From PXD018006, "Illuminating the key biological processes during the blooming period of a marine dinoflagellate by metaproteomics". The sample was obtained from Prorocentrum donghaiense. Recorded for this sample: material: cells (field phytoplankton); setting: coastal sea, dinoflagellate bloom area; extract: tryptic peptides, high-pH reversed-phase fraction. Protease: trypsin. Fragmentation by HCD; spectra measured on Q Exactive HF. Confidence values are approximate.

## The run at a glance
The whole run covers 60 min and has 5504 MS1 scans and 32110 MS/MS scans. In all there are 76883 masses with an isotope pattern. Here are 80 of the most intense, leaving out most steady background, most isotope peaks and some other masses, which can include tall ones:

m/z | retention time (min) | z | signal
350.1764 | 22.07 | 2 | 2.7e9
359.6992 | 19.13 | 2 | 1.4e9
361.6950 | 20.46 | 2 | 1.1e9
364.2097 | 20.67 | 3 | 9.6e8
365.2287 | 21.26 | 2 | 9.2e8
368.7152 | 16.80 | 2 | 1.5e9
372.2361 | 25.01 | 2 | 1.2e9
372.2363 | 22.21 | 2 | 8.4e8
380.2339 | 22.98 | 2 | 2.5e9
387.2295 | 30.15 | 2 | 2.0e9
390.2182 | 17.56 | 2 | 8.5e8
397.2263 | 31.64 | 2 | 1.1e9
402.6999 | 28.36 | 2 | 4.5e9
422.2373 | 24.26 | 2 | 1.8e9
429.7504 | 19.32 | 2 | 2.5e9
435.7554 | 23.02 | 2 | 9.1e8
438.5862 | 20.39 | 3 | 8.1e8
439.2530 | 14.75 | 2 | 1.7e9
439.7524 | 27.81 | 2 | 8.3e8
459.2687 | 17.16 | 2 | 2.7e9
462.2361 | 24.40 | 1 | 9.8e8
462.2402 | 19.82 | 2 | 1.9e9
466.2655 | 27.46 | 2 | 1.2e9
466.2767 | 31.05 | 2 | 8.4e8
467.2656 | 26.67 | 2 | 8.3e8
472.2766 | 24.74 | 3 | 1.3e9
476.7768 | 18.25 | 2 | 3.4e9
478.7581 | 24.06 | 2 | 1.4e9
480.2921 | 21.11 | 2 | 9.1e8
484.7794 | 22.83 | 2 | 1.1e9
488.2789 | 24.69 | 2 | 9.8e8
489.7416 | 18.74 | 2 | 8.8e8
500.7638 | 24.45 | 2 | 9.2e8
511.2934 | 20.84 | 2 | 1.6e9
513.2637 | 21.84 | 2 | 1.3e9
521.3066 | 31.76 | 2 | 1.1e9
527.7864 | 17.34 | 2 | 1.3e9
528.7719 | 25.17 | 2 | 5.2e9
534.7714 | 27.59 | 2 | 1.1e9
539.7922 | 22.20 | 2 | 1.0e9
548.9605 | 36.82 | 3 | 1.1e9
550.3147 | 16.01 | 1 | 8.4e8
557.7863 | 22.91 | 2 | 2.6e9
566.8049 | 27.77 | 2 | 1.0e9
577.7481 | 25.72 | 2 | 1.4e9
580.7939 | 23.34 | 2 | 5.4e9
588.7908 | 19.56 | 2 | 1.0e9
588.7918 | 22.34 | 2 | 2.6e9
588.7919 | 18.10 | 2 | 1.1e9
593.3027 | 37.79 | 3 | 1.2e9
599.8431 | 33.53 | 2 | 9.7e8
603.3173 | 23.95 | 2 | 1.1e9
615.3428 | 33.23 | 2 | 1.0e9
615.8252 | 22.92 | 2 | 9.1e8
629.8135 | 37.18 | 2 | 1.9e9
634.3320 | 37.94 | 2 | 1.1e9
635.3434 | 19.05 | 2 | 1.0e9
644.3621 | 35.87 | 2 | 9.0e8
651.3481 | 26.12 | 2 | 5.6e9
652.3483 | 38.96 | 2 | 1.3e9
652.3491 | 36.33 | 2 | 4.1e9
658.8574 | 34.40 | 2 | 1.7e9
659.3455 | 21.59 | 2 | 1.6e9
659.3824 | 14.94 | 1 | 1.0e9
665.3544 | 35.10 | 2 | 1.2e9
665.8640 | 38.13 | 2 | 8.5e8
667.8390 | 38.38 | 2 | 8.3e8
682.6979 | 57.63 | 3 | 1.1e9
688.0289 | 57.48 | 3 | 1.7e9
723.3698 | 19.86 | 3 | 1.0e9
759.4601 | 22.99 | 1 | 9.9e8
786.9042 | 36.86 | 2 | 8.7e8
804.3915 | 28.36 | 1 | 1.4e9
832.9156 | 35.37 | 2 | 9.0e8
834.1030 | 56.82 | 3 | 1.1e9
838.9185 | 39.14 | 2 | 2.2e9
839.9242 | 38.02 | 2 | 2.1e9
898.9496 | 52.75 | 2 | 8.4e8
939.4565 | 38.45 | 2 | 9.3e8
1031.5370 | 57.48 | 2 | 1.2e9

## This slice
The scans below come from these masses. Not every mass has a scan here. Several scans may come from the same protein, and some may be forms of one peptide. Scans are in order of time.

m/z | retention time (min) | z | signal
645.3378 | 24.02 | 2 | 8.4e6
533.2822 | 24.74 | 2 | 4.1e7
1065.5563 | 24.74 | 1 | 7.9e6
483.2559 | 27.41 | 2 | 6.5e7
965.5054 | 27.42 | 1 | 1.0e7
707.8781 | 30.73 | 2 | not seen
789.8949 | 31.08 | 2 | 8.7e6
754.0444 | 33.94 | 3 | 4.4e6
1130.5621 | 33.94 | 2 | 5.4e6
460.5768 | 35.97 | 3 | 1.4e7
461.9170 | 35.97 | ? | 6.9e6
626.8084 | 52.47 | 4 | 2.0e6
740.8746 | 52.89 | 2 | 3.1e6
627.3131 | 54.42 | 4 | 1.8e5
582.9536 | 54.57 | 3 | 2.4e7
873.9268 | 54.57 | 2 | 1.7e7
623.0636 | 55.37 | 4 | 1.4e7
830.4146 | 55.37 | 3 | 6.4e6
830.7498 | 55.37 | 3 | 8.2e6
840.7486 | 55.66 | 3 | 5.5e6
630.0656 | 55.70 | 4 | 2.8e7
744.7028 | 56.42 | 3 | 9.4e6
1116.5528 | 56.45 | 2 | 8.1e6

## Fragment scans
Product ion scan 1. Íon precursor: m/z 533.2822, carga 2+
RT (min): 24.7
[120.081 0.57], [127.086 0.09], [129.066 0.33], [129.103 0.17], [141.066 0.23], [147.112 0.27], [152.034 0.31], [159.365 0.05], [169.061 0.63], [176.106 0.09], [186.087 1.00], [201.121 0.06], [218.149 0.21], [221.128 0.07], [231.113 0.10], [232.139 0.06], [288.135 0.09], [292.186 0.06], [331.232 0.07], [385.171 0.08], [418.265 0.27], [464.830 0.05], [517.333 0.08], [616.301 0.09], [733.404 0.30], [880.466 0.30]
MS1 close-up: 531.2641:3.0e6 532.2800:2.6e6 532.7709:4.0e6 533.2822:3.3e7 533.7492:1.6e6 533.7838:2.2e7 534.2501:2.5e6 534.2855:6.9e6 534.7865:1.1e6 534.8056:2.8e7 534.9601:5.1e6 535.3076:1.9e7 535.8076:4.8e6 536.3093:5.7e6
Suggested sequence: GQFSEVSLAK [very strong, 99%]
Fragment assignments:
[120.081 0.57] [immonium F], [127.086 0.09] [n/a], [129.066 0.33] [n/a], [129.103 0.17] [y1-H2O], [141.066 0.23] [n/a], [147.112 0.27] [y1], [152.034 0.31] [n/a], [159.365 0.05] [n/a], [169.061 0.63] [b2-NH3], [176.106 0.09] [n/a], [186.087 1.00] [b2], [201.121 0.06] [y2-NH3], [218.149 0.21] [y2], [221.128 0.07] [n/a], [231.113 0.10] [n/a], [232.139 0.06] [n/a], [288.135 0.09] [n/a], [292.186 0.06] [n/a], [331.232 0.07] [y3], [385.171 0.08] [n/a], [418.265 0.27] [y4], [464.830 0.05] [n/a], [517.333 0.08] [y5], [616.301 0.09] [n/a], [733.404 0.30] [y7], [880.466 0.30] [y8]

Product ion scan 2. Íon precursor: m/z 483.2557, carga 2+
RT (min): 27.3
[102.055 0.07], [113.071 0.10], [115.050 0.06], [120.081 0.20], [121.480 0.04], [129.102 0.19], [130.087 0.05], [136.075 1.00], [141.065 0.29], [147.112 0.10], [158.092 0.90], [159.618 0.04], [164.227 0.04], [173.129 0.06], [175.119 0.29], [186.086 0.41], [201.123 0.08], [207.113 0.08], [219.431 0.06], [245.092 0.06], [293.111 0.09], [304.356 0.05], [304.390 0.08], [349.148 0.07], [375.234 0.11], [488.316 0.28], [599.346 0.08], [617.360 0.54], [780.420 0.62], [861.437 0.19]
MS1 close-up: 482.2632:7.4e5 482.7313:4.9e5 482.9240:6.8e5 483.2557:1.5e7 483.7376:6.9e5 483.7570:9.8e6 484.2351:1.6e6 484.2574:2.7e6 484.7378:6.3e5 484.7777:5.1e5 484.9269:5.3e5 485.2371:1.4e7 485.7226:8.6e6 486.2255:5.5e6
Suggested sequence: NAYELSLR [very strong, 99%]
Fragment assignments:
[102.055 0.07] [immonium E], [113.071 0.10] [n/a], [115.050 0.06] [n/a], [120.081 0.20] [n/a], [121.480 0.04] [n/a], [129.102 0.19] [n/a], [130.087 0.05] [n/a], [136.075 1.00] [immonium Y], [141.065 0.29] [n/a], [147.112 0.10] [n/a], [158.092 0.90] [a2], [159.618 0.04] [n/a], [164.227 0.04] [n/a], [173.129 0.06] [internal-LS-CO], [175.119 0.29] [y1], [186.086 0.41] [b2], [201.123 0.08] [internal-LS], [207.113 0.08] [n/a], [219.431 0.06] [n/a], [245.092 0.06] [n/a], [293.111 0.09] [internal-YE], [304.356 0.05] [n/a], [304.390 0.08] [n/a], [349.148 0.07] [b3], [375.234 0.11] [y3], [488.316 0.28] [y4], [599.346 0.08] [y5-H2O], [617.360 0.54] [y5], [780.420 0.62] [y6], [861.437 0.19] [n/a]

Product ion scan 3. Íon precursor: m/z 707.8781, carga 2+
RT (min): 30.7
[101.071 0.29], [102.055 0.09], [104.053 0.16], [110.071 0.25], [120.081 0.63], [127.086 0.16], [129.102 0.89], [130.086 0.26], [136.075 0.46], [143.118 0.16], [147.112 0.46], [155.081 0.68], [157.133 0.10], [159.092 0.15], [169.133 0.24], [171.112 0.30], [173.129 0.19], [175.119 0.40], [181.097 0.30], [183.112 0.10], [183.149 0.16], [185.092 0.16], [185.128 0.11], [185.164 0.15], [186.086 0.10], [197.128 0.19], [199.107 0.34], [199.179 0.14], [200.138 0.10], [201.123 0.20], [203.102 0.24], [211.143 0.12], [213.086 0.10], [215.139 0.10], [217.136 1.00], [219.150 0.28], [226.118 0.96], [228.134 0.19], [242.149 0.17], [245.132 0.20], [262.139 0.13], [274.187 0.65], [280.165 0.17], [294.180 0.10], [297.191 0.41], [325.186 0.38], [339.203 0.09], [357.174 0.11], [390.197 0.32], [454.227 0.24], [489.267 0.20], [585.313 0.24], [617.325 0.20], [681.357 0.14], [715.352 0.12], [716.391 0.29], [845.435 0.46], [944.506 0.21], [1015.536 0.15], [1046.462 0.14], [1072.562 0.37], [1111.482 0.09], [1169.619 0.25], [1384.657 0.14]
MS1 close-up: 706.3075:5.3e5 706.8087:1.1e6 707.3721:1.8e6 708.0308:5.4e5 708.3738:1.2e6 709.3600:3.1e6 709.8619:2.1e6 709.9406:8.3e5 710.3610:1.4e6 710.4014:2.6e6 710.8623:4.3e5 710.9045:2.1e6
Suggested sequence: MLPGAVEVQVGADK as its M+1 isotope [very strong, 99%]
Fragment assignments:
[101.071 0.29] [immonium Q], [102.055 0.09] [immonium E], [104.053 0.16] [immonium M], [110.071 0.25] [n/a], [120.081 0.63] [n/a], [127.086 0.16] [n/a], [129.102 0.89] [y1-H2O], [130.086 0.26] [y1-NH3], [136.075 0.46] [n/a], [143.118 0.16] [n/a], [147.112 0.46] [y1], [155.081 0.68] [n/a], [157.133 0.10] [n/a], [159.092 0.15] [n/a], [169.133 0.24] [n/a], [171.112 0.30] [n/a], [173.129 0.19] [n/a], [175.119 0.40] [n/a], [181.097 0.30] [n/a], [183.112 0.10] [n/a], [183.149 0.16] [n/a], [185.092 0.16] [n/a], [185.128 0.11] [n/a], [185.164 0.15] [n/a], [186.086 0.10] [n/a], [197.128 0.19] [n/a], [199.107 0.34] [n/a], [199.179 0.14] [n/a], [200.138 0.10] [n/a], [201.123 0.20] [n/a], [203.102 0.24] [n/a], [211.143 0.12] [n/a], [213.086 0.10] [n/a], [215.139 0.10] [n/a], [217.136 1.00] [a2], [219.150 0.28] [n/a], [226.118 0.96] [internal-PGA], [228.134 0.19] [internal-GAV], [242.149 0.17] [n/a], [245.132 0.20] [b2], [262.139 0.13] [y2], [274.187 0.65] [n/a], [280.165 0.17] [n/a], [294.180 0.10] [n/a], [297.191 0.41] [n/a], [325.186 0.38] [internal-PGAV], [339.203 0.09] [internal-LPGA], [357.174 0.11] [internal-EVQ], [390.197 0.32] [y4], [454.227 0.24] [internal-PGAVE], [489.267 0.20] [y5], [585.313 0.24] [y12^2+], [617.325 0.20] [y6], [681.357 0.14] [n/a], [715.352 0.12] [n/a], [716.391 0.29] [y7], [845.435 0.46] [y8], [944.506 0.21] [y9], [1015.536 0.15] [y10], [1046.462 0.14] [n/a], [1072.562 0.37] [y11], [1111.482 0.09] [n/a], [1169.619 0.25] [y12], [1384.657 0.14] [n/a]

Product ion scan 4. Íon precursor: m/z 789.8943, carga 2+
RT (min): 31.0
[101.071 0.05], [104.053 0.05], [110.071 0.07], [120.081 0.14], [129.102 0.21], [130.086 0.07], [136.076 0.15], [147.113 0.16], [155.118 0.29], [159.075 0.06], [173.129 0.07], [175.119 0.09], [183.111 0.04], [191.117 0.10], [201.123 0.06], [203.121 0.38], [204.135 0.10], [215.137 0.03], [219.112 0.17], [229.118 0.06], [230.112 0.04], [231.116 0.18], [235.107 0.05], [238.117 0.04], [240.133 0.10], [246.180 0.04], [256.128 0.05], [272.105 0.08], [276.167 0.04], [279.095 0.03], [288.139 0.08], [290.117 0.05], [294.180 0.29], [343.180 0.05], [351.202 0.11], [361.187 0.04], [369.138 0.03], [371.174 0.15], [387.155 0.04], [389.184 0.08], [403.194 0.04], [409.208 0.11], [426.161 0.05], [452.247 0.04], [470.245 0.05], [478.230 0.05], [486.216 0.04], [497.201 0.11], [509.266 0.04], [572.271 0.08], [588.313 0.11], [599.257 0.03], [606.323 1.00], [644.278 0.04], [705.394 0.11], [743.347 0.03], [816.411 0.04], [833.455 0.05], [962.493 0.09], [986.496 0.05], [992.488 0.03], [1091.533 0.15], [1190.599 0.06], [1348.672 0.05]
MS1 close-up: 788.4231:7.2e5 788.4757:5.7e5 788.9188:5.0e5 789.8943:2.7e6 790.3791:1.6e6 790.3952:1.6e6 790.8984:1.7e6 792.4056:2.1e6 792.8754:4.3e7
Suggested sequence: VMGTVEEQVPGTFGK [very strong, 99%]
Fragment assignments:
[101.071 0.05] [immonium Q], [104.053 0.05] [immonium M], [110.071 0.07] [n/a], [120.081 0.14] [immonium F], [129.102 0.21] [y1-H2O], [130.086 0.07] [y1-NH3], [136.076 0.15] [n/a], [147.113 0.16] [y1], [155.118 0.29] [n/a], [159.075 0.06] [internal-GT], [173.129 0.07] [internal-TV-CO], [175.119 0.09] [n/a], [183.111 0.04] [internal-TV-H2O], [191.117 0.10] [n/a], [201.123 0.06] [internal-TV], [203.121 0.38] [a2], [204.135 0.10] [y2], [215.137 0.03] [n/a], [219.112 0.17] [n/a], [229.118 0.06] [internal-VE], [230.112 0.04] [n/a], [231.116 0.18] [b2], [235.107 0.05] [n/a], [238.117 0.04] [internal-PGT-H2O], [240.133 0.10] [n/a], [246.180 0.04] [n/a], [256.128 0.05] [internal-PGT], [272.105 0.08] [internal-MGT-H2O], [276.167 0.04] [n/a], [279.095 0.03] [n/a], [288.139 0.08] [b3], [290.117 0.05] [internal-MGT], [294.180 0.29] [n/a], [343.180 0.05] [n/a], [351.202 0.11] [y3], [361.187 0.04] [a4], [369.138 0.03] [n/a], [371.174 0.15] [b4-H2O], [387.155 0.04] [n/a], [389.184 0.08] [b4], [403.194 0.04] [internal-PGTF], [409.208 0.11] [n/a], [426.161 0.05] [n/a], [452.247 0.04] [y4], [470.245 0.05] [b5-H2O], [478.230 0.05] [n/a], [486.216 0.04] [internal-VEEQ], [497.201 0.11] [n/a], [509.266 0.04] [y5], [572.271 0.08] [n/a], [588.313 0.11] [y6-H2O], [599.257 0.03] [n/a], [606.323 1.00] [y6], [644.278 0.04] [n/a], [705.394 0.11] [y7], [743.347 0.03] [n/a], [816.411 0.04] [y8-NH3], [833.455 0.05] [y8], [962.493 0.09] [y9], [986.496 0.05] [n/a], [992.488 0.03] [n/a], [1091.533 0.15] [y10], [1190.599 0.06] [y11], [1348.672 0.05] [y13]

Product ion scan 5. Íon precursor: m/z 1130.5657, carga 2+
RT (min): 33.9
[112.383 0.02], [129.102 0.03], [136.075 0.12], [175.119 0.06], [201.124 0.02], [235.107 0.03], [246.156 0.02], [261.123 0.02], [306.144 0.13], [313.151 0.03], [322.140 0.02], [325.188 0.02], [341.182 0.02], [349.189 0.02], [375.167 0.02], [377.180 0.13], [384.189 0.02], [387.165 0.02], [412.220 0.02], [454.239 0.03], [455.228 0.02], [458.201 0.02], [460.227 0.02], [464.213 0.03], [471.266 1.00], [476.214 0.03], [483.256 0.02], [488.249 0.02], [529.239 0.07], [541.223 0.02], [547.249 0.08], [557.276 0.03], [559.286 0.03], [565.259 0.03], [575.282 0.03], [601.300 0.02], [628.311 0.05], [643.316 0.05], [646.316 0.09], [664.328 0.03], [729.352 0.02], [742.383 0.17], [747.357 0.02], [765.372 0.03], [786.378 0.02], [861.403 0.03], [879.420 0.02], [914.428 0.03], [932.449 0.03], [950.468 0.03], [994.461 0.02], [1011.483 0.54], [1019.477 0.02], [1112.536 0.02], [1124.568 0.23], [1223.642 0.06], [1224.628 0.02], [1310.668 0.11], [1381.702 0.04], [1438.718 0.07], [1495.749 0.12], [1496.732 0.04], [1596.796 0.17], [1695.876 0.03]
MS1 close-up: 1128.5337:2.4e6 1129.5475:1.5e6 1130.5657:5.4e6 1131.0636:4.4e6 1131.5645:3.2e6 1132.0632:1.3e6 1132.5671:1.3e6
Suggested sequence: AAYASTVTGGASVLPGDVGDPQAR [very strong, 99%]
Fragment assignments:
[112.383 0.02] [n/a], [129.102 0.03] [n/a], [136.075 0.12] [immonium Y], [175.119 0.06] [y1], [201.124 0.02] [internal-TV], [235.107 0.03] [internal-AY], [246.156 0.02] [y2], [261.123 0.02] [n/a], [306.144 0.13] [b3], [313.151 0.03] [n/a], [322.140 0.02] [internal-YAS], [325.188 0.02] [n/a], [341.182 0.02] [n/a], [349.189 0.02] [a4], [375.167 0.02] [n/a], [377.180 0.13] [b4], [384.189 0.02] [n/a], [387.165 0.02] [n/a], [412.220 0.02] [n/a], [454.239 0.03] [y4-NH3], [455.228 0.02] [n/a], [458.201 0.02] [n/a], [460.227 0.02] [n/a], [464.213 0.03] [b5], [471.266 1.00] [y4], [476.214 0.03] [n/a], [483.256 0.02] [n/a], [488.249 0.02] [n/a], [529.239 0.07] [n/a], [541.223 0.02] [internal-PGDVGD], [547.249 0.08] [b6-H2O], [557.276 0.03] [n/a], [559.286 0.03] [n/a], [565.259 0.03] [b6], [575.282 0.03] [n/a], [601.300 0.02] [n/a], [628.311 0.05] [n/a], [643.316 0.05] [y6], [646.316 0.09] [b7-H2O], [664.328 0.03] [b7], [729.352 0.02] [n/a], [742.383 0.17] [y7], [747.357 0.02] [b8-H2O], [765.372 0.03] [b8], [786.378 0.02] [n/a], [861.403 0.03] [b10-H2O], [879.420 0.02] [b10], [914.428 0.03] [y9], [932.449 0.03] [b11-H2O], [950.468 0.03] [n/a], [994.461 0.02] [y10-NH3], [1011.483 0.54] [y10], [1019.477 0.02] [b12-H2O], [1112.536 0.02] [n/a], [1124.568 0.23] [y11], [1223.642 0.06] [y12], [1224.628 0.02] [n/a], [1310.668 0.11] [y13], [1381.702 0.04] [y14], [1438.718 0.07] [y15], [1495.749 0.12] [y16], [1496.732 0.04] [n/a], [1596.796 0.17] [y17], [1695.876 0.03] [y18]

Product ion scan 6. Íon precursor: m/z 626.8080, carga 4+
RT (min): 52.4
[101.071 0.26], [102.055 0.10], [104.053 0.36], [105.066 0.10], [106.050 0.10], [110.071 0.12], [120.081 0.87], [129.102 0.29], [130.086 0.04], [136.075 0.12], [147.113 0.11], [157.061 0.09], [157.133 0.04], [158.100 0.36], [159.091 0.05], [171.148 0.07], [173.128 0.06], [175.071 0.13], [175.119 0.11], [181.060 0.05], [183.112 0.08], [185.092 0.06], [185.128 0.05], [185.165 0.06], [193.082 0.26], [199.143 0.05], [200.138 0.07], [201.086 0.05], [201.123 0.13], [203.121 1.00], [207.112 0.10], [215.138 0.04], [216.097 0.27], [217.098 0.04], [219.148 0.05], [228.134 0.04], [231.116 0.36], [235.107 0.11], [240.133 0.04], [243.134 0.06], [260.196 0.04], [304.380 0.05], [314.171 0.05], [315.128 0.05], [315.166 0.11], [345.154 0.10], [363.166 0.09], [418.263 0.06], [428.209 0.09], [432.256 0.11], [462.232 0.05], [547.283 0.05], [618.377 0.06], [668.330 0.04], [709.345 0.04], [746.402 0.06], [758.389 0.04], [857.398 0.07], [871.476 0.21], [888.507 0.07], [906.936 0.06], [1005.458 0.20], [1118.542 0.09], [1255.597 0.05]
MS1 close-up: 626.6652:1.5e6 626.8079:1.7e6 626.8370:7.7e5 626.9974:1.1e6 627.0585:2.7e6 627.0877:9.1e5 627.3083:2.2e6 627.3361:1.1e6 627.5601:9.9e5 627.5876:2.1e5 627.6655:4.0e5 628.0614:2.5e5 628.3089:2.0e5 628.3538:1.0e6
Suggested sequence: no confident match

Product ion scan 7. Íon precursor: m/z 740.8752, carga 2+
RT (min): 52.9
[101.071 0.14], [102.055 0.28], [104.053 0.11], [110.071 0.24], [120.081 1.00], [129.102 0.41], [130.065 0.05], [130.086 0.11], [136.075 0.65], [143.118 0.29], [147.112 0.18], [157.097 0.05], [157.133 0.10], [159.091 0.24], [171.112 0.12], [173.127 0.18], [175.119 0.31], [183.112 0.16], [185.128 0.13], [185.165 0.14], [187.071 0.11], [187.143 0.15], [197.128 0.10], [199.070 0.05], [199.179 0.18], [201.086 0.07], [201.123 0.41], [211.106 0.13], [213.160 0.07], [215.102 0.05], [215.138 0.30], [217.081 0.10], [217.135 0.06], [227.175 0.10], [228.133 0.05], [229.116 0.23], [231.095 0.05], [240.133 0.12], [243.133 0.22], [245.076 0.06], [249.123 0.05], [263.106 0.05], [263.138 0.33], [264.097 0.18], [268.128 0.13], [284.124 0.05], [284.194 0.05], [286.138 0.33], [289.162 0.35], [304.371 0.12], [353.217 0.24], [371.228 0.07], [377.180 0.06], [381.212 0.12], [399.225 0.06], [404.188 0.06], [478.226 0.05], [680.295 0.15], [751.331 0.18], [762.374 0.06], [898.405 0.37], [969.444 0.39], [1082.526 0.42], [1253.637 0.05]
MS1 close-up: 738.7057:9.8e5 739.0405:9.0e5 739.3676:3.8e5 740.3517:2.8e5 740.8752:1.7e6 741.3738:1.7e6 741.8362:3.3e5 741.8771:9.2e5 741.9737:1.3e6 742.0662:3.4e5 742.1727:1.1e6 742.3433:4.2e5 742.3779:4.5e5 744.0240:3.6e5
Suggested sequence: EVGILAFAFQ[Deamidated]DGGR [weak, 50%]; EVGLLAFAFQ[Deamidated]DGGR [weak, 50%]
Fragment assignments (best match):
[101.071 0.14] [n/a], [102.055 0.28] [a1], [104.053 0.11] [n/a], [110.071 0.24] [n/a], [120.081 1.00] [immonium F], [129.102 0.41] [internal-VG-CO], [130.065 0.05] [n/a], [130.086 0.11] [n/a], [136.075 0.65] [n/a], [143.118 0.29] [internal-GI-CO], [147.112 0.18] [n/a], [157.097 0.05] [internal-VG], [157.133 0.10] [internal-LA-CO], [159.091 0.24] [n/a], [171.112 0.12] [internal-GI], [173.127 0.18] [n/a], [175.119 0.31] [y1], [183.112 0.16] [n/a], [185.128 0.13] [internal-LA], [185.165 0.14] [n/a], [187.071 0.11] [n/a], [187.143 0.15] [n/a], [197.128 0.10] [n/a], [199.070 0.05] [n/a], [199.179 0.18] [internal-IL-CO], [201.086 0.07] [n/a], [201.123 0.41] [a2], [211.106 0.13] [b2-H2O], [213.160 0.07] [n/a], [215.102 0.05] [n/a], [215.138 0.30] [n/a], [217.081 0.10] [internal-Q[Deamidated]D-CO], [217.135 0.06] [n/a], [227.175 0.10] [internal-IL], [228.133 0.05] [n/a], [229.116 0.23] [b2], [231.095 0.05] [n/a], [240.133 0.12] [n/a], [243.133 0.22] [n/a], [245.076 0.06] [internal-Q[Deamidated]D], [249.123 0.05] [n/a], [263.106 0.05] [n/a], [263.138 0.33] [n/a], [264.097 0.18] [n/a], [268.128 0.13] [b3-H2O], [284.124 0.05] [n/a], [284.194 0.05] [internal-GIL], [286.138 0.33] [b3], [289.162 0.35] [y3], [304.371 0.12] [n/a], [353.217 0.24] [n/a], [371.228 0.07] [a4], [377.180 0.06] [n/a], [381.212 0.12] [b4-H2O], [399.225 0.06] [b4], [404.188 0.06] [y4], [478.226 0.05] [n/a], [680.295 0.15] [y6], [751.331 0.18] [y7], [762.374 0.06] [n/a], [898.405 0.37] [y8], [969.444 0.39] [y9], [1082.526 0.42] [y10], [1253.637 0.05] [n/a]

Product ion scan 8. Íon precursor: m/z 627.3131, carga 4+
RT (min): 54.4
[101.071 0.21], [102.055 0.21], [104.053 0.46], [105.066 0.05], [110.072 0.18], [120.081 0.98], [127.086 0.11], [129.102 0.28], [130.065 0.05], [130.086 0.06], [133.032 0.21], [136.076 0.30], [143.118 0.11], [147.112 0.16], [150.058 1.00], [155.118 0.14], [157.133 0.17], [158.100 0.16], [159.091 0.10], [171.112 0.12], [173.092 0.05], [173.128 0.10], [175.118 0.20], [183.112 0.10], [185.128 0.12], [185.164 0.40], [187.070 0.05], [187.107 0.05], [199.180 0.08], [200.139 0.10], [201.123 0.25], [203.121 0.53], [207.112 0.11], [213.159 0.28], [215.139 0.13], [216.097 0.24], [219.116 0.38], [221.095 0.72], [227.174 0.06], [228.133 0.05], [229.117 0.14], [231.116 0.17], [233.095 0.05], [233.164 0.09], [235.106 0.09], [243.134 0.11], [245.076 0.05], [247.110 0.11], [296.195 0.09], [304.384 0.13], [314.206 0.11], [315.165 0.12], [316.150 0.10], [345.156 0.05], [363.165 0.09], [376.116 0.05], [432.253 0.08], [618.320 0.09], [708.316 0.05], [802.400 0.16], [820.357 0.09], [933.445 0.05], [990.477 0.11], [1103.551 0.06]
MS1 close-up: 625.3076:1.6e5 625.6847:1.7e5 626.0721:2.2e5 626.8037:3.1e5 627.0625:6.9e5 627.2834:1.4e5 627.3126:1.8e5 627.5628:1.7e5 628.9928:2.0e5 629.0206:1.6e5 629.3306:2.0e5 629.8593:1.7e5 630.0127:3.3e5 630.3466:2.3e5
Suggested sequence: M[Oxidation]VFSQVVTDLEHLGSDLADKER as its M+1 isotope [weak, 40%]; MVFSQVVTDLEH[Oxidation]LGSDLADKER as its M+1 isotope [very weak, 30%]
Fragment assignments (best match):
[101.071 0.21] [immonium Q], [102.055 0.21] [immonium E], [104.053 0.46] [immonium M], [105.066 0.05] [n/a], [110.072 0.18] [immonium H], [120.081 0.98] [immonium F], [127.086 0.11] [n/a], [129.102 0.28] [n/a], [130.065 0.05] [n/a], [130.086 0.06] [n/a], [133.032 0.21] [n/a], [136.076 0.30] [n/a], [143.118 0.11] [n/a], [147.112 0.16] [n/a], [150.058 1.00] [n/a], [155.118 0.14] [n/a], [157.133 0.17] [n/a], [158.100 0.16] [n/a], [159.091 0.10] [n/a], [171.112 0.12] [n/a], [173.092 0.05] [n/a], [173.128 0.10] [n/a], [175.118 0.20] [y1], [183.112 0.10] [b2-CH4SO], [185.128 0.12] [n/a], [185.164 0.40] [n/a], [187.070 0.05] [n/a], [187.107 0.05] [n/a], [199.180 0.08] [n/a], [200.139 0.10] [n/a], [201.123 0.25] [n/a], [203.121 0.53] [n/a], [207.112 0.11] [n/a], [213.159 0.28] [n/a], [215.139 0.13] [n/a], [216.097 0.24] [n/a], [219.116 0.38] [a2], [221.095 0.72] [n/a], [227.174 0.06] [n/a], [228.133 0.05] [n/a], [229.117 0.14] [n/a], [231.116 0.17] [n/a], [233.095 0.05] [n/a], [233.164 0.09] [n/a], [235.106 0.09] [n/a], [243.134 0.11] [n/a], [245.076 0.05] [n/a], [247.110 0.11] [b2], [296.195 0.09] [n/a], [304.384 0.13] [n/a], [314.206 0.11] [n/a], [315.165 0.12] [internal-SQV], [316.150 0.10] [internal-VTD], [345.156 0.05] [internal-FSQ-H2O], [363.165 0.09] [internal-FSQ], [376.116 0.05] [n/a], [432.253 0.08] [y3], [618.320 0.09] [y5], [708.316 0.05] [n/a], [802.400 0.16] [n/a], [820.357 0.09] [n/a], [933.445 0.05] [y8], [990.477 0.11] [y9], [1103.551 0.06] [y10]

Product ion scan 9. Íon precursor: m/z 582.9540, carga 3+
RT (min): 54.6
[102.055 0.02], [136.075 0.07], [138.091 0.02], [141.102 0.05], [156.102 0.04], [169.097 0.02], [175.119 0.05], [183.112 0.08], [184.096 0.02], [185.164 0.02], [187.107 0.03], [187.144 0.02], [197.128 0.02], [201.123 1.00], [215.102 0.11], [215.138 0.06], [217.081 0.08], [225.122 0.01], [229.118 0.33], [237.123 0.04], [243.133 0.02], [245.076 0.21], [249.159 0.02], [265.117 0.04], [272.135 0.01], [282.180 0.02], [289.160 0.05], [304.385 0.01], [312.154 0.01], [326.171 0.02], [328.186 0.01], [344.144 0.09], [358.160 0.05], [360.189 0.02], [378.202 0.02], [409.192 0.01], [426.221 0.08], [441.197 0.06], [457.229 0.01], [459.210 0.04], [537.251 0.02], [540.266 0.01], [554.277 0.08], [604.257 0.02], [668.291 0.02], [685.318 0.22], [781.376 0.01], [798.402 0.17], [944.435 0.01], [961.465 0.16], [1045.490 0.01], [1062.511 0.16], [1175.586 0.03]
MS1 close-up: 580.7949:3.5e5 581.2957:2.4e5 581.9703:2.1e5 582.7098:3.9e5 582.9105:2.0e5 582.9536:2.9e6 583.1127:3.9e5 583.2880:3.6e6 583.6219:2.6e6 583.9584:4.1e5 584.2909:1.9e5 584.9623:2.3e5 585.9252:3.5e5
Suggested sequence: DLVDELTYIMQHNR [very strong, 99%]
Fragment assignments:
[102.055 0.02] [immonium E], [136.075 0.07] [immonium Y], [138.091 0.02] [n/a], [141.102 0.05] [n/a], [156.102 0.04] [n/a], [169.097 0.02] [n/a], [175.119 0.05] [y1], [183.112 0.08] [n/a], [184.096 0.02] [n/a], [185.164 0.02] [n/a], [187.107 0.03] [internal-VD-CO], [187.144 0.02] [internal-LT-CO], [197.128 0.02] [internal-LT-H2O], [201.123 1.00] [a2], [215.102 0.11] [internal-VD], [215.138 0.06] [internal-LT], [217.081 0.08] [internal-DE-CO], [225.122 0.01] [internal-EL-H2O], [229.118 0.33] [b2], [237.123 0.04] [internal-TY-CO], [243.133 0.02] [internal-EL], [245.076 0.21] [internal-DE], [249.159 0.02] [n/a], [265.117 0.04] [internal-TY], [272.135 0.01] [y2-NH3], [282.180 0.02] [n/a], [289.160 0.05] [y2], [304.385 0.01] [n/a], [312.154 0.01] [n/a], [326.171 0.02] [n/a], [328.186 0.01] [b3], [344.144 0.09] [internal-VDE], [358.160 0.05] [internal-DEL], [360.189 0.02] [internal-LTY-H2O], [378.202 0.02] [internal-LTY], [409.192 0.01] [y3-NH3], [426.221 0.08] [y3], [441.197 0.06] [n/a], [457.229 0.01] [internal-LVDE], [459.210 0.04] [internal-DELT], [537.251 0.02] [y4-NH3], [540.266 0.01] [n/a], [554.277 0.08] [y4], [604.257 0.02] [n/a], [668.291 0.02] [y5-NH3], [685.318 0.22] [y5], [781.376 0.01] [y6-NH3], [798.402 0.17] [y6], [944.435 0.01] [y7-NH3], [961.465 0.16] [y7], [1045.490 0.01] [y8-NH3], [1062.511 0.16] [y8], [1175.586 0.03] [y9]

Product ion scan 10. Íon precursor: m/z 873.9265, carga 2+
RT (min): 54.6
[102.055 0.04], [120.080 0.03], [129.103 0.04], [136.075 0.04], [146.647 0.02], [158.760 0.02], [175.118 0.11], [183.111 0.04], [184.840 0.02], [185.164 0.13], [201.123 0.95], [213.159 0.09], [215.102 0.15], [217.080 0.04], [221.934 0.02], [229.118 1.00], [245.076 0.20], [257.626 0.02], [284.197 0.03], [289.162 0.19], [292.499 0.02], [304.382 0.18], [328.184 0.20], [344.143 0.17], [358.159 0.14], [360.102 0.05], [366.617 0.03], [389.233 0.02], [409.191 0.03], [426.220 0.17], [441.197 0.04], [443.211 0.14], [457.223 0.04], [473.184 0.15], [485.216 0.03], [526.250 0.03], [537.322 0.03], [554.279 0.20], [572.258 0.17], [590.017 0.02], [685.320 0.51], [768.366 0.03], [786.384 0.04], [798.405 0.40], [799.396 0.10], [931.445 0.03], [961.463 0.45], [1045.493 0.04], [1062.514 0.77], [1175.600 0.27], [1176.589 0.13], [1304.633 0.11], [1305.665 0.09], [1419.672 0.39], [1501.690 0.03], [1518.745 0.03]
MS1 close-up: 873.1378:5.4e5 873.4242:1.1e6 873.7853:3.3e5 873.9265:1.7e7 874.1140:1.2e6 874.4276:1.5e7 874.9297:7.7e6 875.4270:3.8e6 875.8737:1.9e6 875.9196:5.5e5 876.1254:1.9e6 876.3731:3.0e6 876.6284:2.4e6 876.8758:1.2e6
The same neutral mass as scan 9, at another charge and at about the same time. Shared peaks include scan 9's y2, y3, y4, y5, y6, y7, y8 and y9.
Suggested sequence: DLVDELTYIMQHNR [very strong, 99%]
Fragment assignments:
[102.055 0.04] [immonium E], [120.080 0.03] [n/a], [129.103 0.04] [n/a], [136.075 0.04] [immonium Y], [146.647 0.02] [n/a], [158.760 0.02] [n/a], [175.118 0.11] [y1], [183.111 0.04] [n/a], [184.840 0.02] [n/a], [185.164 0.13] [internal-LV-CO], [201.123 0.95] [a2], [213.159 0.09] [internal-LV], [215.102 0.15] [internal-VD], [217.080 0.04] [internal-DE-CO], [221.934 0.02] [n/a], [229.118 1.00] [b2], [245.076 0.20] [internal-DE], [257.626 0.02] [n/a], [284.197 0.03] [n/a], [289.162 0.19] [y2], [292.499 0.02] [n/a], [304.382 0.18] [n/a], [328.184 0.20] [b3], [344.143 0.17] [internal-VDE], [358.159 0.14] [internal-DEL], [360.102 0.05] [n/a], [366.617 0.03] [n/a], [389.233 0.02] [n/a], [409.191 0.03] [y3-NH3], [426.220 0.17] [y3], [441.197 0.04] [n/a], [443.211 0.14] [b4], [457.223 0.04] [n/a], [473.184 0.15] [n/a], [485.216 0.03] [n/a], [526.250 0.03] [n/a], [537.322 0.03] [n/a], [554.279 0.20] [y4], [572.258 0.17] [b5], [590.017 0.02] [n/a], [685.320 0.51] [y5], [768.366 0.03] [b7-H2O], [786.384 0.04] [b7], [798.405 0.40] [y6], [799.396 0.10] [n/a], [931.445 0.03] [b8-H2O], [961.463 0.45] [y7], [1045.493 0.04] [y8-NH3], [1062.514 0.77] [y8], [1175.600 0.27] [y9], [1176.589 0.13] [n/a], [1304.633 0.11] [y10], [1305.665 0.09] [n/a], [1419.672 0.39] [y11], [1501.690 0.03] [y12-NH3], [1518.745 0.03] [y12]

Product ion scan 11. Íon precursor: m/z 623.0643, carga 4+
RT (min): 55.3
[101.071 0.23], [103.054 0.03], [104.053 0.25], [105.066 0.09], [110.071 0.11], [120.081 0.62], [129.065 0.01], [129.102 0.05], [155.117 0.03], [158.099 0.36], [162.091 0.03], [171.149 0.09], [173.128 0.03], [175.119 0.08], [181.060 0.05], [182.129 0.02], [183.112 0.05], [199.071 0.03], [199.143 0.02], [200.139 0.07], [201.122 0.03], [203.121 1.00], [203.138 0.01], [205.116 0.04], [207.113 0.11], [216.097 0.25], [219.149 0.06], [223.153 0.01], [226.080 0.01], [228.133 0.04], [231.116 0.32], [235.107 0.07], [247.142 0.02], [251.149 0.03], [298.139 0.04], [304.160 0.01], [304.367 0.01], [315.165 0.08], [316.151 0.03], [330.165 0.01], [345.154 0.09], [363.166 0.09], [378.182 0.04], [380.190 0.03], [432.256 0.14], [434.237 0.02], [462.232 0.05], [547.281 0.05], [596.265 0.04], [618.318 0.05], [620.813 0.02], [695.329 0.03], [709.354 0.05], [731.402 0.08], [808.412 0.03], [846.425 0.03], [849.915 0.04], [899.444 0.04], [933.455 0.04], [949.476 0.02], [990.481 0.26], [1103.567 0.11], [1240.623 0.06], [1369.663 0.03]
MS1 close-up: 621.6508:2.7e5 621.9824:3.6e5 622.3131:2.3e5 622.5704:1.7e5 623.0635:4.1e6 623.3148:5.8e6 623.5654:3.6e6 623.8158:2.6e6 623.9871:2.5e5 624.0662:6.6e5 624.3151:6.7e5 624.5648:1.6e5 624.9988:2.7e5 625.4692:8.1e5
Suggested sequence: MVFSQVVTDLEHLGSDLADKER [very strong, 99%]
Fragment assignments:
[101.071 0.23] [immonium Q], [103.054 0.03] [n/a], [104.053 0.25] [immonium M], [105.066 0.09] [n/a], [110.071 0.11] [immonium H], [120.081 0.62] [immonium F], [129.065 0.01] [n/a], [129.102 0.05] [n/a], [155.117 0.03] [n/a], [158.099 0.36] [n/a], [162.091 0.03] [n/a], [171.149 0.09] [internal-VV-CO], [173.128 0.03] [internal-VT-CO], [175.119 0.08] [y1], [181.060 0.05] [n/a], [182.129 0.02] [n/a], [183.112 0.05] [internal-VT-H2O], [199.071 0.03] [n/a], [199.143 0.02] [internal-VV], [200.139 0.07] [internal-QV-CO], [201.122 0.03] [internal-VT], [203.121 1.00] [a2], [203.138 0.01] [n/a], [205.116 0.04] [n/a], [207.113 0.11] [internal-FS-CO], [216.097 0.25] [internal-SQ], [219.149 0.06] [internal-VF-CO], [223.153 0.01] [internal-HL-CO], [226.080 0.01] [n/a], [228.133 0.04] [internal-QV], [231.116 0.32] [b2], [235.107 0.07] [internal-FS], [247.142 0.02] [internal-VF], [251.149 0.03] [internal-HL], [298.139 0.04] [internal-VTD-H2O], [304.160 0.01] [y2], [304.367 0.01] [n/a], [315.165 0.08] [internal-SQV], [316.151 0.03] [internal-VTD], [330.165 0.01] [internal-TDL], [345.154 0.09] [internal-FSQ-H2O], [363.166 0.09] [internal-FSQ], [378.182 0.04] [b3], [380.190 0.03] [internal-LEH], [432.256 0.14] [y3], [434.237 0.02] [n/a], [462.232 0.05] [internal-VFSQ], [547.281 0.05] [y4], [596.265 0.04] [n/a], [618.318 0.05] [y5], [620.813 0.02] [y11^2+], [695.329 0.03] [n/a], [709.354 0.05] [n/a], [731.402 0.08] [y6], [808.412 0.03] [n/a], [846.425 0.03] [y7], [849.915 0.04] [y15^2+], [899.444 0.04] [y16^2+], [933.455 0.04] [y8], [949.476 0.02] [n/a], [990.481 0.26] [y9], [1103.567 0.11] [y10], [1240.623 0.06] [y11], [1369.663 0.03] [y12]

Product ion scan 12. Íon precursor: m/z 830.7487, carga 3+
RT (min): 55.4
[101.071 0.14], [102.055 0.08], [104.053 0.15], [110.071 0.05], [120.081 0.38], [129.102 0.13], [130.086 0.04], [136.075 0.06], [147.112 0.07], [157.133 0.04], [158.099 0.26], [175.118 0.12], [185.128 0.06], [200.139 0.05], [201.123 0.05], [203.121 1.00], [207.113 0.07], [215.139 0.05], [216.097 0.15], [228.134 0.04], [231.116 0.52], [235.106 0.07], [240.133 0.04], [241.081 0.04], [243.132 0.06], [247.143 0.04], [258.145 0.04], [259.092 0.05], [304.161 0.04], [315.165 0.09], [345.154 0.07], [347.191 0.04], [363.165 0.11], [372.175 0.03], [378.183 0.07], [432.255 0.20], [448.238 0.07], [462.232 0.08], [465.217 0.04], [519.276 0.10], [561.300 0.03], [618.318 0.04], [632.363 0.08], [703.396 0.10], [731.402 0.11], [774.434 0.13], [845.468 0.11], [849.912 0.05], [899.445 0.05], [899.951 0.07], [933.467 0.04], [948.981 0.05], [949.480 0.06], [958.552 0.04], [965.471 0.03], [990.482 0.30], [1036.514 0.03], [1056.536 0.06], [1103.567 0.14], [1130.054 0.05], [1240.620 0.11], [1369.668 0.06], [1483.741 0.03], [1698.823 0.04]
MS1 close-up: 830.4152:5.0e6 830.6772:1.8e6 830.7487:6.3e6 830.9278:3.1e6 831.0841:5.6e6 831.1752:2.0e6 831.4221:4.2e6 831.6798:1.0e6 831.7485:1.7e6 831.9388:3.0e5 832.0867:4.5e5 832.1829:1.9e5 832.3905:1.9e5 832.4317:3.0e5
Suggested sequence: MVFSQVVTDLEHLGSDLADKER as its M+1 isotope [very strong, 99%]
Fragment assignments:
[101.071 0.14] [immonium Q], [102.055 0.08] [immonium E], [104.053 0.15] [immonium M], [110.071 0.05] [immonium H], [120.081 0.38] [immonium F], [129.102 0.13] [n/a], [130.086 0.04] [n/a], [136.075 0.06] [n/a], [147.112 0.07] [n/a], [157.133 0.04] [internal-LA-CO], [158.099 0.26] [n/a], [175.118 0.12] [y1], [185.128 0.06] [internal-LA], [200.139 0.05] [internal-QV-CO], [201.123 0.05] [internal-VT], [203.121 1.00] [a2], [207.113 0.07] [internal-FS-CO], [215.139 0.05] [internal-LE-CO], [216.097 0.15] [internal-SQ], [228.134 0.04] [internal-QV], [231.116 0.52] [b2], [235.106 0.07] [internal-FS], [240.133 0.04] [internal-KE-H2O], [241.081 0.04] [n/a], [243.132 0.06] [internal-LE], [247.143 0.04] [internal-VF], [258.145 0.04] [internal-KE], [259.092 0.05] [n/a], [304.161 0.04] [y2], [315.165 0.09] [internal-SQV], [345.154 0.07] [internal-FSQ-H2O], [347.191 0.04] [n/a], [363.165 0.11] [internal-FSQ], [372.175 0.03] [n/a], [378.183 0.07] [b3], [432.255 0.20] [y3], [448.238 0.07] [n/a], [462.232 0.08] [internal-VFSQ], [465.217 0.04] [b4], [519.276 0.10] [n/a], [561.300 0.03] [n/a], [618.318 0.04] [y5], [632.363 0.08] [n/a], [703.396 0.10] [n/a], [731.402 0.11] [y6], [774.434 0.13] [n/a], [845.468 0.11] [n/a], [849.912 0.05] [y15^2+], [899.445 0.05] [y16^2+], [899.951 0.07] [y16^2+ 13C], [933.467 0.04] [y8], [948.981 0.05] [y17^2+], [949.480 0.06] [y17^2+ 13C], [958.552 0.04] [n/a], [965.471 0.03] [n/a], [990.482 0.30] [y9], [1036.514 0.03] [n/a], [1056.536 0.06] [y19^2+], [1103.567 0.14] [y10], [1130.054 0.05] [y20^2+], [1240.620 0.11] [y11], [1369.668 0.06] [y12], [1483.741 0.03] [n/a], [1698.823 0.04] [y15]

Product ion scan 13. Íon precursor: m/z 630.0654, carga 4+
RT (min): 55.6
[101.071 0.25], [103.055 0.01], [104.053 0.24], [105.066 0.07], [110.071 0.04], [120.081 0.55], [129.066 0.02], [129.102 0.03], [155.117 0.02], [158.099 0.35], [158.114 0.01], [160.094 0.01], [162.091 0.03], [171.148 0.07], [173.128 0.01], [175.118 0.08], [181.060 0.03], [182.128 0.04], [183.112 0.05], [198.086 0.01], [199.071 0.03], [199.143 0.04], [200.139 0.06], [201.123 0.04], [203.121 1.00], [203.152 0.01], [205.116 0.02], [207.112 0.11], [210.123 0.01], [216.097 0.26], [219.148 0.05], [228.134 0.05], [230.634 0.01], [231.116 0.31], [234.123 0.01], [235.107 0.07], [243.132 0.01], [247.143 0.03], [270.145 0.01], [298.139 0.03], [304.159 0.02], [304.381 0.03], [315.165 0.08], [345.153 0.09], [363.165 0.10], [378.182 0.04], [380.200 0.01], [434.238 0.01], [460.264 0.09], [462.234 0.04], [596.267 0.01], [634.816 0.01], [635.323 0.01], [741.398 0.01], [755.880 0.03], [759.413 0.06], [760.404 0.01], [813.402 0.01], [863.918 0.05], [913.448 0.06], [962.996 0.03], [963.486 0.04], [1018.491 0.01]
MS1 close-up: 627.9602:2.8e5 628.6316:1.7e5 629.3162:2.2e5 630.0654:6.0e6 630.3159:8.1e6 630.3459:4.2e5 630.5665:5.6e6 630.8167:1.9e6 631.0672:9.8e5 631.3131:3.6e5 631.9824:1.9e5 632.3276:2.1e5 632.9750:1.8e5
Suggested sequence: MVFSQVVTDLEHLGSDLADRER [very strong, 99%]
Fragment assignments:
[101.071 0.25] [immonium Q], [103.055 0.01] [n/a], [104.053 0.24] [immonium M], [105.066 0.07] [n/a], [110.071 0.04] [immonium H], [120.081 0.55] [immonium F], [129.066 0.02] [n/a], [129.102 0.03] [n/a], [155.117 0.02] [n/a], [158.099 0.35] [n/a], [158.114 0.01] [n/a], [160.094 0.01] [n/a], [162.091 0.03] [n/a], [171.148 0.07] [internal-VV-CO], [173.128 0.01] [internal-VT-CO], [175.118 0.08] [y1], [181.060 0.03] [n/a], [182.128 0.04] [n/a], [183.112 0.05] [internal-VT-H2O], [198.086 0.01] [internal-SQ-H2O], [199.071 0.03] [n/a], [199.143 0.04] [internal-VV], [200.139 0.06] [internal-QV-CO], [201.123 0.04] [internal-VT], [203.121 1.00] [a2], [203.152 0.01] [n/a], [205.116 0.02] [n/a], [207.112 0.11] [internal-FS-CO], [210.123 0.01] [n/a], [216.097 0.26] [internal-SQ], [219.148 0.05] [internal-VF-CO], [228.134 0.05] [internal-QV], [230.634 0.01] [y3^2+], [231.116 0.31] [b2], [234.123 0.01] [n/a], [235.107 0.07] [internal-FS], [243.132 0.01] [internal-LE], [247.143 0.03] [internal-VF], [270.145 0.01] [n/a], [298.139 0.03] [n/a], [304.159 0.02] [y2], [304.381 0.03] [n/a], [315.165 0.08] [internal-SQV], [345.153 0.09] [internal-FSQ-H2O], [363.165 0.10] [internal-FSQ], [378.182 0.04] [b3], [380.200 0.01] [n/a], [434.238 0.01] [n/a], [460.264 0.09] [y3], [462.234 0.04] [internal-VFSQ], [596.267 0.01] [n/a], [634.816 0.01] [y11^2+], [635.323 0.01] [y11^2+ 13C], [741.398 0.01] [y6-H2O], [755.880 0.03] [y13^2+], [759.413 0.06] [y6], [760.404 0.01] [n/a], [813.402 0.01] [y14^2+], [863.918 0.05] [y15^2+], [913.448 0.06] [y16^2+], [962.996 0.03] [y17^2+], [963.486 0.04] [b18-NH3^2+], [1018.491 0.01] [y9]

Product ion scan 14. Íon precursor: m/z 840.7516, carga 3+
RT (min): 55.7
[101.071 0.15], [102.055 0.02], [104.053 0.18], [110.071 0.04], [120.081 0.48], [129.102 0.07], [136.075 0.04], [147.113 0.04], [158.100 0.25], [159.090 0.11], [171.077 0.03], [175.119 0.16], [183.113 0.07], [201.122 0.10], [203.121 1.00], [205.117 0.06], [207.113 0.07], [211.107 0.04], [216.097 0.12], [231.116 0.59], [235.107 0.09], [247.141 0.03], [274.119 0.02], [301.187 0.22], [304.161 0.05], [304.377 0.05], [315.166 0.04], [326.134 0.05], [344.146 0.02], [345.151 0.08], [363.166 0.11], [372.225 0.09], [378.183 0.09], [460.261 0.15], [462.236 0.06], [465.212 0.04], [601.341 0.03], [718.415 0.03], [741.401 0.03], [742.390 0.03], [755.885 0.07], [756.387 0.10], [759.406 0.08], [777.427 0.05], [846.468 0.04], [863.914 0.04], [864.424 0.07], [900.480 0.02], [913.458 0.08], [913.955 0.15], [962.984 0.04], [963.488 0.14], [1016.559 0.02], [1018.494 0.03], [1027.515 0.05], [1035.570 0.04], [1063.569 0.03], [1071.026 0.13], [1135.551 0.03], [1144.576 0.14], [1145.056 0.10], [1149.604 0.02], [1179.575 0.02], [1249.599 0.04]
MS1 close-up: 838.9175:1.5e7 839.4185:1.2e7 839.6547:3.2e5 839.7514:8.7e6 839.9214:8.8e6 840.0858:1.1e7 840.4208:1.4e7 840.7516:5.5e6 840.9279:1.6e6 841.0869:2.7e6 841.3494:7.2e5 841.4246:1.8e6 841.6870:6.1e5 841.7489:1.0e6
Suggested sequence: MVFSQ[Deamidated]VVTDLEHLGSDLADRER as its M+2 isotope [strong, 90%]
Fragment assignments:
[101.071 0.15] [n/a], [102.055 0.02] [immonium E], [104.053 0.18] [immonium M], [110.071 0.04] [immonium H], [120.081 0.48] [immonium F], [129.102 0.07] [n/a], [136.075 0.04] [n/a], [147.113 0.04] [n/a], [158.100 0.25] [n/a], [159.090 0.11] [n/a], [171.077 0.03] [n/a], [175.119 0.16] [y1], [183.113 0.07] [internal-VT-H2O], [201.122 0.10] [internal-VT], [203.121 1.00] [a2], [205.117 0.06] [n/a], [207.113 0.07] [internal-FS-CO], [211.107 0.04] [n/a], [216.097 0.12] [n/a], [231.116 0.59] [b2], [235.107 0.09] [internal-FS], [247.141 0.03] [internal-VF], [274.119 0.02] [n/a], [301.187 0.22] [n/a], [304.161 0.05] [y2], [304.377 0.05] [n/a], [315.166 0.04] [n/a], [326.134 0.05] [n/a], [344.146 0.02] [n/a], [345.151 0.08] [n/a], [363.166 0.11] [n/a], [372.225 0.09] [n/a], [378.183 0.09] [b3], [460.261 0.15] [y3], [462.236 0.06] [n/a], [465.212 0.04] [b4], [601.341 0.03] [n/a], [718.415 0.03] [n/a], [741.401 0.03] [y6-H2O], [742.390 0.03] [y6-NH3], [755.885 0.07] [y13^2+], [756.387 0.10] [y13^2+ 13C], [759.406 0.08] [y6], [777.427 0.05] [n/a], [846.468 0.04] [n/a], [863.914 0.04] [y15^2+], [864.424 0.07] [y15^2+ 13C], [900.480 0.02] [n/a], [913.458 0.08] [y16^2+], [913.955 0.15] [y16^2+ 13C], [962.984 0.04] [y17^2+], [963.488 0.14] [b18-H2O^2+], [1016.559 0.02] [n/a], [1018.494 0.03] [y9], [1027.515 0.05] [y18^2+], [1035.570 0.04] [n/a], [1063.569 0.03] [n/a], [1071.026 0.13] [y19^2+], [1135.551 0.03] [y20-H2O^2+], [1144.576 0.14] [y20^2+], [1145.056 0.10] [n/a], [1149.604 0.02] [n/a], [1179.575 0.02] [n/a], [1249.599 0.04] [n/a]

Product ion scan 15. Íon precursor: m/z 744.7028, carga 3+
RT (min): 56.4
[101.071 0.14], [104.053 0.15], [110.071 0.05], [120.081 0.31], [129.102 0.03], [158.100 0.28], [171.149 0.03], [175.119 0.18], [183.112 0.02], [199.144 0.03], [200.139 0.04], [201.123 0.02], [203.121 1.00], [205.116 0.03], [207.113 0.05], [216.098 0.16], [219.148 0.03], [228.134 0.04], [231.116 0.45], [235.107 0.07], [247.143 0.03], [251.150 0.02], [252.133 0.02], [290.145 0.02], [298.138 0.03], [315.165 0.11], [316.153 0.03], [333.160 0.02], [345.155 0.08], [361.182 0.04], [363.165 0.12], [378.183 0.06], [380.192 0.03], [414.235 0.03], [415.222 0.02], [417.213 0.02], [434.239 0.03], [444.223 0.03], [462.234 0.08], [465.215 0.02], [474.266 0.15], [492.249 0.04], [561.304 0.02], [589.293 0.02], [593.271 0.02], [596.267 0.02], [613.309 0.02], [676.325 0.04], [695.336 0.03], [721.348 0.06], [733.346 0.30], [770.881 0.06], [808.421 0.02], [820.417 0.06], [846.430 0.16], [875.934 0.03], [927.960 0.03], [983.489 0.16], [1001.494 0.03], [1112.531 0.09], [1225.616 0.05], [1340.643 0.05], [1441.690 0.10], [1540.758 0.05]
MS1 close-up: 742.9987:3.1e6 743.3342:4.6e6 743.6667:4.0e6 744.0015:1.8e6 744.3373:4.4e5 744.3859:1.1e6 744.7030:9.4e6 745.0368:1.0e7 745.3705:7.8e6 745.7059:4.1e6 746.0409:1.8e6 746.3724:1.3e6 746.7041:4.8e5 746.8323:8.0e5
Against scan 13, the neutral mass is about 285.15 Da lighter. The peaks in common include that scan's b2, b3 and y1. Moved by the same mass, divided by the ion's charge: scan 13's y6 to 474.27 (y4 here), y9 to 733.35 (y7 here), y11^2+ to 492.25 (y9^2+ here), y13^2+ to 613.31 (y11^2+ here), y15^2+ to 721.35 (y13^2+ here).
Suggested sequence: MVFSQVVTDLEHLGSDLADR [very strong, 99%]
Fragment assignments:
[101.071 0.14] [immonium Q], [104.053 0.15] [immonium M], [110.071 0.05] [immonium H], [120.081 0.31] [immonium F], [129.102 0.03] [n/a], [158.100 0.28] [n/a], [171.149 0.03] [internal-VV-CO], [175.119 0.18] [y1], [183.112 0.02] [internal-VT-H2O], [199.144 0.03] [internal-VV], [200.139 0.04] [internal-QV-CO], [201.123 0.02] [internal-VT], [203.121 1.00] [a2], [205.116 0.03] [n/a], [207.113 0.05] [internal-FS-CO], [216.098 0.16] [internal-SQ], [219.148 0.03] [internal-VF-CO], [228.134 0.04] [internal-QV], [231.116 0.45] [b2], [235.107 0.07] [internal-FS], [247.143 0.03] [internal-VF], [251.150 0.02] [internal-HL], [252.133 0.02] [n/a], [290.145 0.02] [y2], [298.138 0.03] [n/a], [315.165 0.11] [internal-SQV], [316.153 0.03] [n/a], [333.160 0.02] [n/a], [345.155 0.08] [internal-FSQ-H2O], [361.182 0.04] [y3], [363.165 0.12] [internal-FSQ], [378.183 0.06] [b3], [380.192 0.03] [internal-LEH], [414.235 0.03] [internal-SQVV], [415.222 0.02] [n/a], [417.213 0.02] [n/a], [434.239 0.03] [n/a], [444.223 0.03] [n/a], [462.234 0.08] [internal-VFSQ], [465.215 0.02] [b4], [474.266 0.15] [y4], [492.249 0.04] [y9^2+], [561.304 0.02] [n/a], [589.293 0.02] [y5], [593.271 0.02] [b5], [596.267 0.02] [n/a], [613.309 0.02] [y11^2+], [676.325 0.04] [y6], [695.336 0.03] [n/a], [721.348 0.06] [y13^2+], [733.346 0.30] [y7], [770.881 0.06] [y14^2+], [808.421 0.02] [n/a], [820.417 0.06] [y15^2+], [846.430 0.16] [y8], [875.934 0.03] [y16-NH3^2+], [927.960 0.03] [y17^2+], [983.489 0.16] [y9], [1001.494 0.03] [y18^2+], [1112.531 0.09] [y10], [1225.616 0.05] [y11], [1340.643 0.05] [y12], [1441.690 0.10] [y13], [1540.758 0.05] [y14]

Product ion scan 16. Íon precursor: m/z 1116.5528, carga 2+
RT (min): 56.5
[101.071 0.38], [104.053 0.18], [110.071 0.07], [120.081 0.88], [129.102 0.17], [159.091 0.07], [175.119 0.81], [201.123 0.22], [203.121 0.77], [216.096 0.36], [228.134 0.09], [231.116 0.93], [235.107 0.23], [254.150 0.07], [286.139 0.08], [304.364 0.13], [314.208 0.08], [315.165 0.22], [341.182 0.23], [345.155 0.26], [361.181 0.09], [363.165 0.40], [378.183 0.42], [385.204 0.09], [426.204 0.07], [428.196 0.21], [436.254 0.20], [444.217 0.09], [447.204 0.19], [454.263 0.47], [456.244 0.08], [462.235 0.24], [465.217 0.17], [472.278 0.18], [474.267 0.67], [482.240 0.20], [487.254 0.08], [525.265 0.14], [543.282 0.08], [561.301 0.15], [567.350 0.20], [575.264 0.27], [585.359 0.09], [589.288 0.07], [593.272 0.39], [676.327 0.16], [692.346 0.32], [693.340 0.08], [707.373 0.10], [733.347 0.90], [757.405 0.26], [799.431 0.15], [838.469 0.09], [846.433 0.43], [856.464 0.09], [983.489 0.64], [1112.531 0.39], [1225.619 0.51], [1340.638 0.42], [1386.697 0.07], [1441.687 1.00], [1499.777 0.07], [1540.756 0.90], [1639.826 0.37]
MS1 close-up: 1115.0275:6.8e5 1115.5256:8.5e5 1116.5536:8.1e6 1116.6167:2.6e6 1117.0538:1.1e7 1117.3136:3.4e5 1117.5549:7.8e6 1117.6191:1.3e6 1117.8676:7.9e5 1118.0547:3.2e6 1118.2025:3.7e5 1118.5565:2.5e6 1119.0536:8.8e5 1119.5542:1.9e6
Same neutral mass as scan 15, in a different charge state and at about the same time. Recurring here: that scan's y7, y8, y9, y10, y11, y12, y13 and y14.
Suggested sequence: MVFSQVVTDLEHLGSDLADR [very strong, 99%]
Fragment assignments:
[101.071 0.38] [immonium Q], [104.053 0.18] [immonium M], [110.071 0.07] [immonium H], [120.081 0.88] [immonium F], [129.102 0.17] [n/a], [159.091 0.07] [n/a], [175.119 0.81] [y1], [201.123 0.22] [internal-VT], [203.121 0.77] [a2], [216.096 0.36] [internal-SQ], [228.134 0.09] [internal-QV], [231.116 0.93] [b2], [235.107 0.23] [internal-FS], [254.150 0.07] [n/a], [286.139 0.08] [n/a], [304.364 0.13] [n/a], [314.208 0.08] [n/a], [315.165 0.22] [internal-SQV], [341.182 0.23] [n/a], [345.155 0.26] [internal-FSQ-H2O], [361.181 0.09] [y3], [363.165 0.40] [internal-FSQ], [378.183 0.42] [b3], [385.204 0.09] [n/a], [426.204 0.07] [n/a], [428.196 0.21] [n/a], [436.254 0.20] [n/a], [444.217 0.09] [n/a], [447.204 0.19] [b4-H2O], [454.263 0.47] [n/a], [456.244 0.08] [n/a], [462.235 0.24] [internal-VFSQ], [465.217 0.17] [b4], [472.278 0.18] [n/a], [474.267 0.67] [y4], [482.240 0.20] [n/a], [487.254 0.08] [n/a], [525.265 0.14] [n/a], [543.282 0.08] [n/a], [561.301 0.15] [n/a], [567.350 0.20] [n/a], [575.264 0.27] [b5-H2O], [585.359 0.09] [n/a], [589.288 0.07] [y5], [593.272 0.39] [b5], [676.327 0.16] [y6], [692.346 0.32] [b6], [693.340 0.08] [n/a], [707.373 0.10] [n/a], [733.347 0.90] [y7], [757.405 0.26] [n/a], [799.431 0.15] [n/a], [838.469 0.09] [n/a], [846.433 0.43] [y8], [856.464 0.09] [n/a], [983.489 0.64] [y9], [1112.531 0.39] [y10], [1225.619 0.51] [y11], [1340.638 0.42] [y12], [1386.697 0.07] [n/a], [1441.687 1.00] [y13], [1499.777 0.07] [b13], [1540.756 0.90] [y14], [1639.826 0.37] [y15]

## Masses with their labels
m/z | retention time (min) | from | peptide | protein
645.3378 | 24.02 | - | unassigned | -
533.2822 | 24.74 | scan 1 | GQFSEVSLAK | VWFA domain-containing protein (A0ABN9QX01)
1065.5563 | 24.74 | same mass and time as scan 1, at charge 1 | GQFSEVSLAK | VWFA domain-containing protein (A0ABN9QX01)
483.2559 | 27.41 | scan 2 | NAYELSLR | VWFA domain-containing protein (A0ABN9QX01)
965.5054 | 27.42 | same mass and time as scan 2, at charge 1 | NAYELSLR | VWFA domain-containing protein (A0ABN9QX01)
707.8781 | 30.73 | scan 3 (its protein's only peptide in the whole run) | MLPGAVEVQVGADK as its M+1 isotope | Phospholipid/glycerol acyltransferase domain-containing protein (A0ABN9Q7S5) (rests on one peptide)
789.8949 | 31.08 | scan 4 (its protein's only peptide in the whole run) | VMGTVEEQVPGTFGK | Uncharacterized protein (A0ABN9QAJ5) (rests on one peptide)
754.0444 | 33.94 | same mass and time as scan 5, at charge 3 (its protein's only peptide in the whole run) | AAYASTVTGGASVLPGDVGDPQAR | Arsenite methyltransferase (A0ABN9X6W1) (rests on one peptide)
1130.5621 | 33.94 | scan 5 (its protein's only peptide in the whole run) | AAYASTVTGGASVLPGDVGDPQAR | Arsenite methyltransferase (A0ABN9X6W1) (rests on one peptide)
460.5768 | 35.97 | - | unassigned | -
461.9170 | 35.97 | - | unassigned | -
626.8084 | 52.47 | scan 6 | unassigned | -
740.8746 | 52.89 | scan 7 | EVGILAFAFQ[Deamidated]DGGR (I or L uncertain) | a variant or close relative of VWFA domain-containing protein (A0ABN9QX01)
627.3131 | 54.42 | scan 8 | M[Oxidation]VFSQVVTDLEHLGSDLADKER as its M+1 isotope (only a guess) | a variant or close relative of VWFA domain-containing protein (A0ABN9QX01), if the peptide is right
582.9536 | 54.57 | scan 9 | DLVDELTYIMQHNR | VWFA domain-containing protein (A0ABN9QX01)
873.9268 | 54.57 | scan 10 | DLVDELTYIMQHNR | VWFA domain-containing protein (A0ABN9QX01)
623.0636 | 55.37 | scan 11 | MVFSQVVTDLEHLGSDLADKER | a variant or close relative of VWFA domain-containing protein (A0ABN9QX01)
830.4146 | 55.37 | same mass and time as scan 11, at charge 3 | MVFSQVVTDLEHLGSDLADKER | a variant or close relative of VWFA domain-containing protein (A0ABN9QX01)
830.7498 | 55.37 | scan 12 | MVFSQVVTDLEHLGSDLADKER as its M+1 isotope | a variant or close relative of VWFA domain-containing protein (A0ABN9QX01)
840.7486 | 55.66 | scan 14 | MVFSQ[Deamidated]VVTDLEHLGSDLADRER as its M+2 isotope | VWFA domain-containing protein (A0ABN9QX01)
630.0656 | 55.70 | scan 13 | MVFSQVVTDLEHLGSDLADRER | VWFA domain-containing protein (A0ABN9QX01)
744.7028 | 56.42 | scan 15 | MVFSQVVTDLEHLGSDLADR | VWFA domain-containing protein (A0ABN9QX01)
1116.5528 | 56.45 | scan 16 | MVFSQVVTDLEHLGSDLADR | VWFA domain-containing protein (A0ABN9QX01)

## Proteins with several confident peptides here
- Scans 1, 2, 7, 9, 10, 11, 12, 13, 14, 15 and 16: 7 peptides of VWFA domain-containing protein (PCOR1329_LOCUS14243, A0ABN9QX01, Prorocentrum cordatum) or of its close relatives. Scan 8 may belong here too.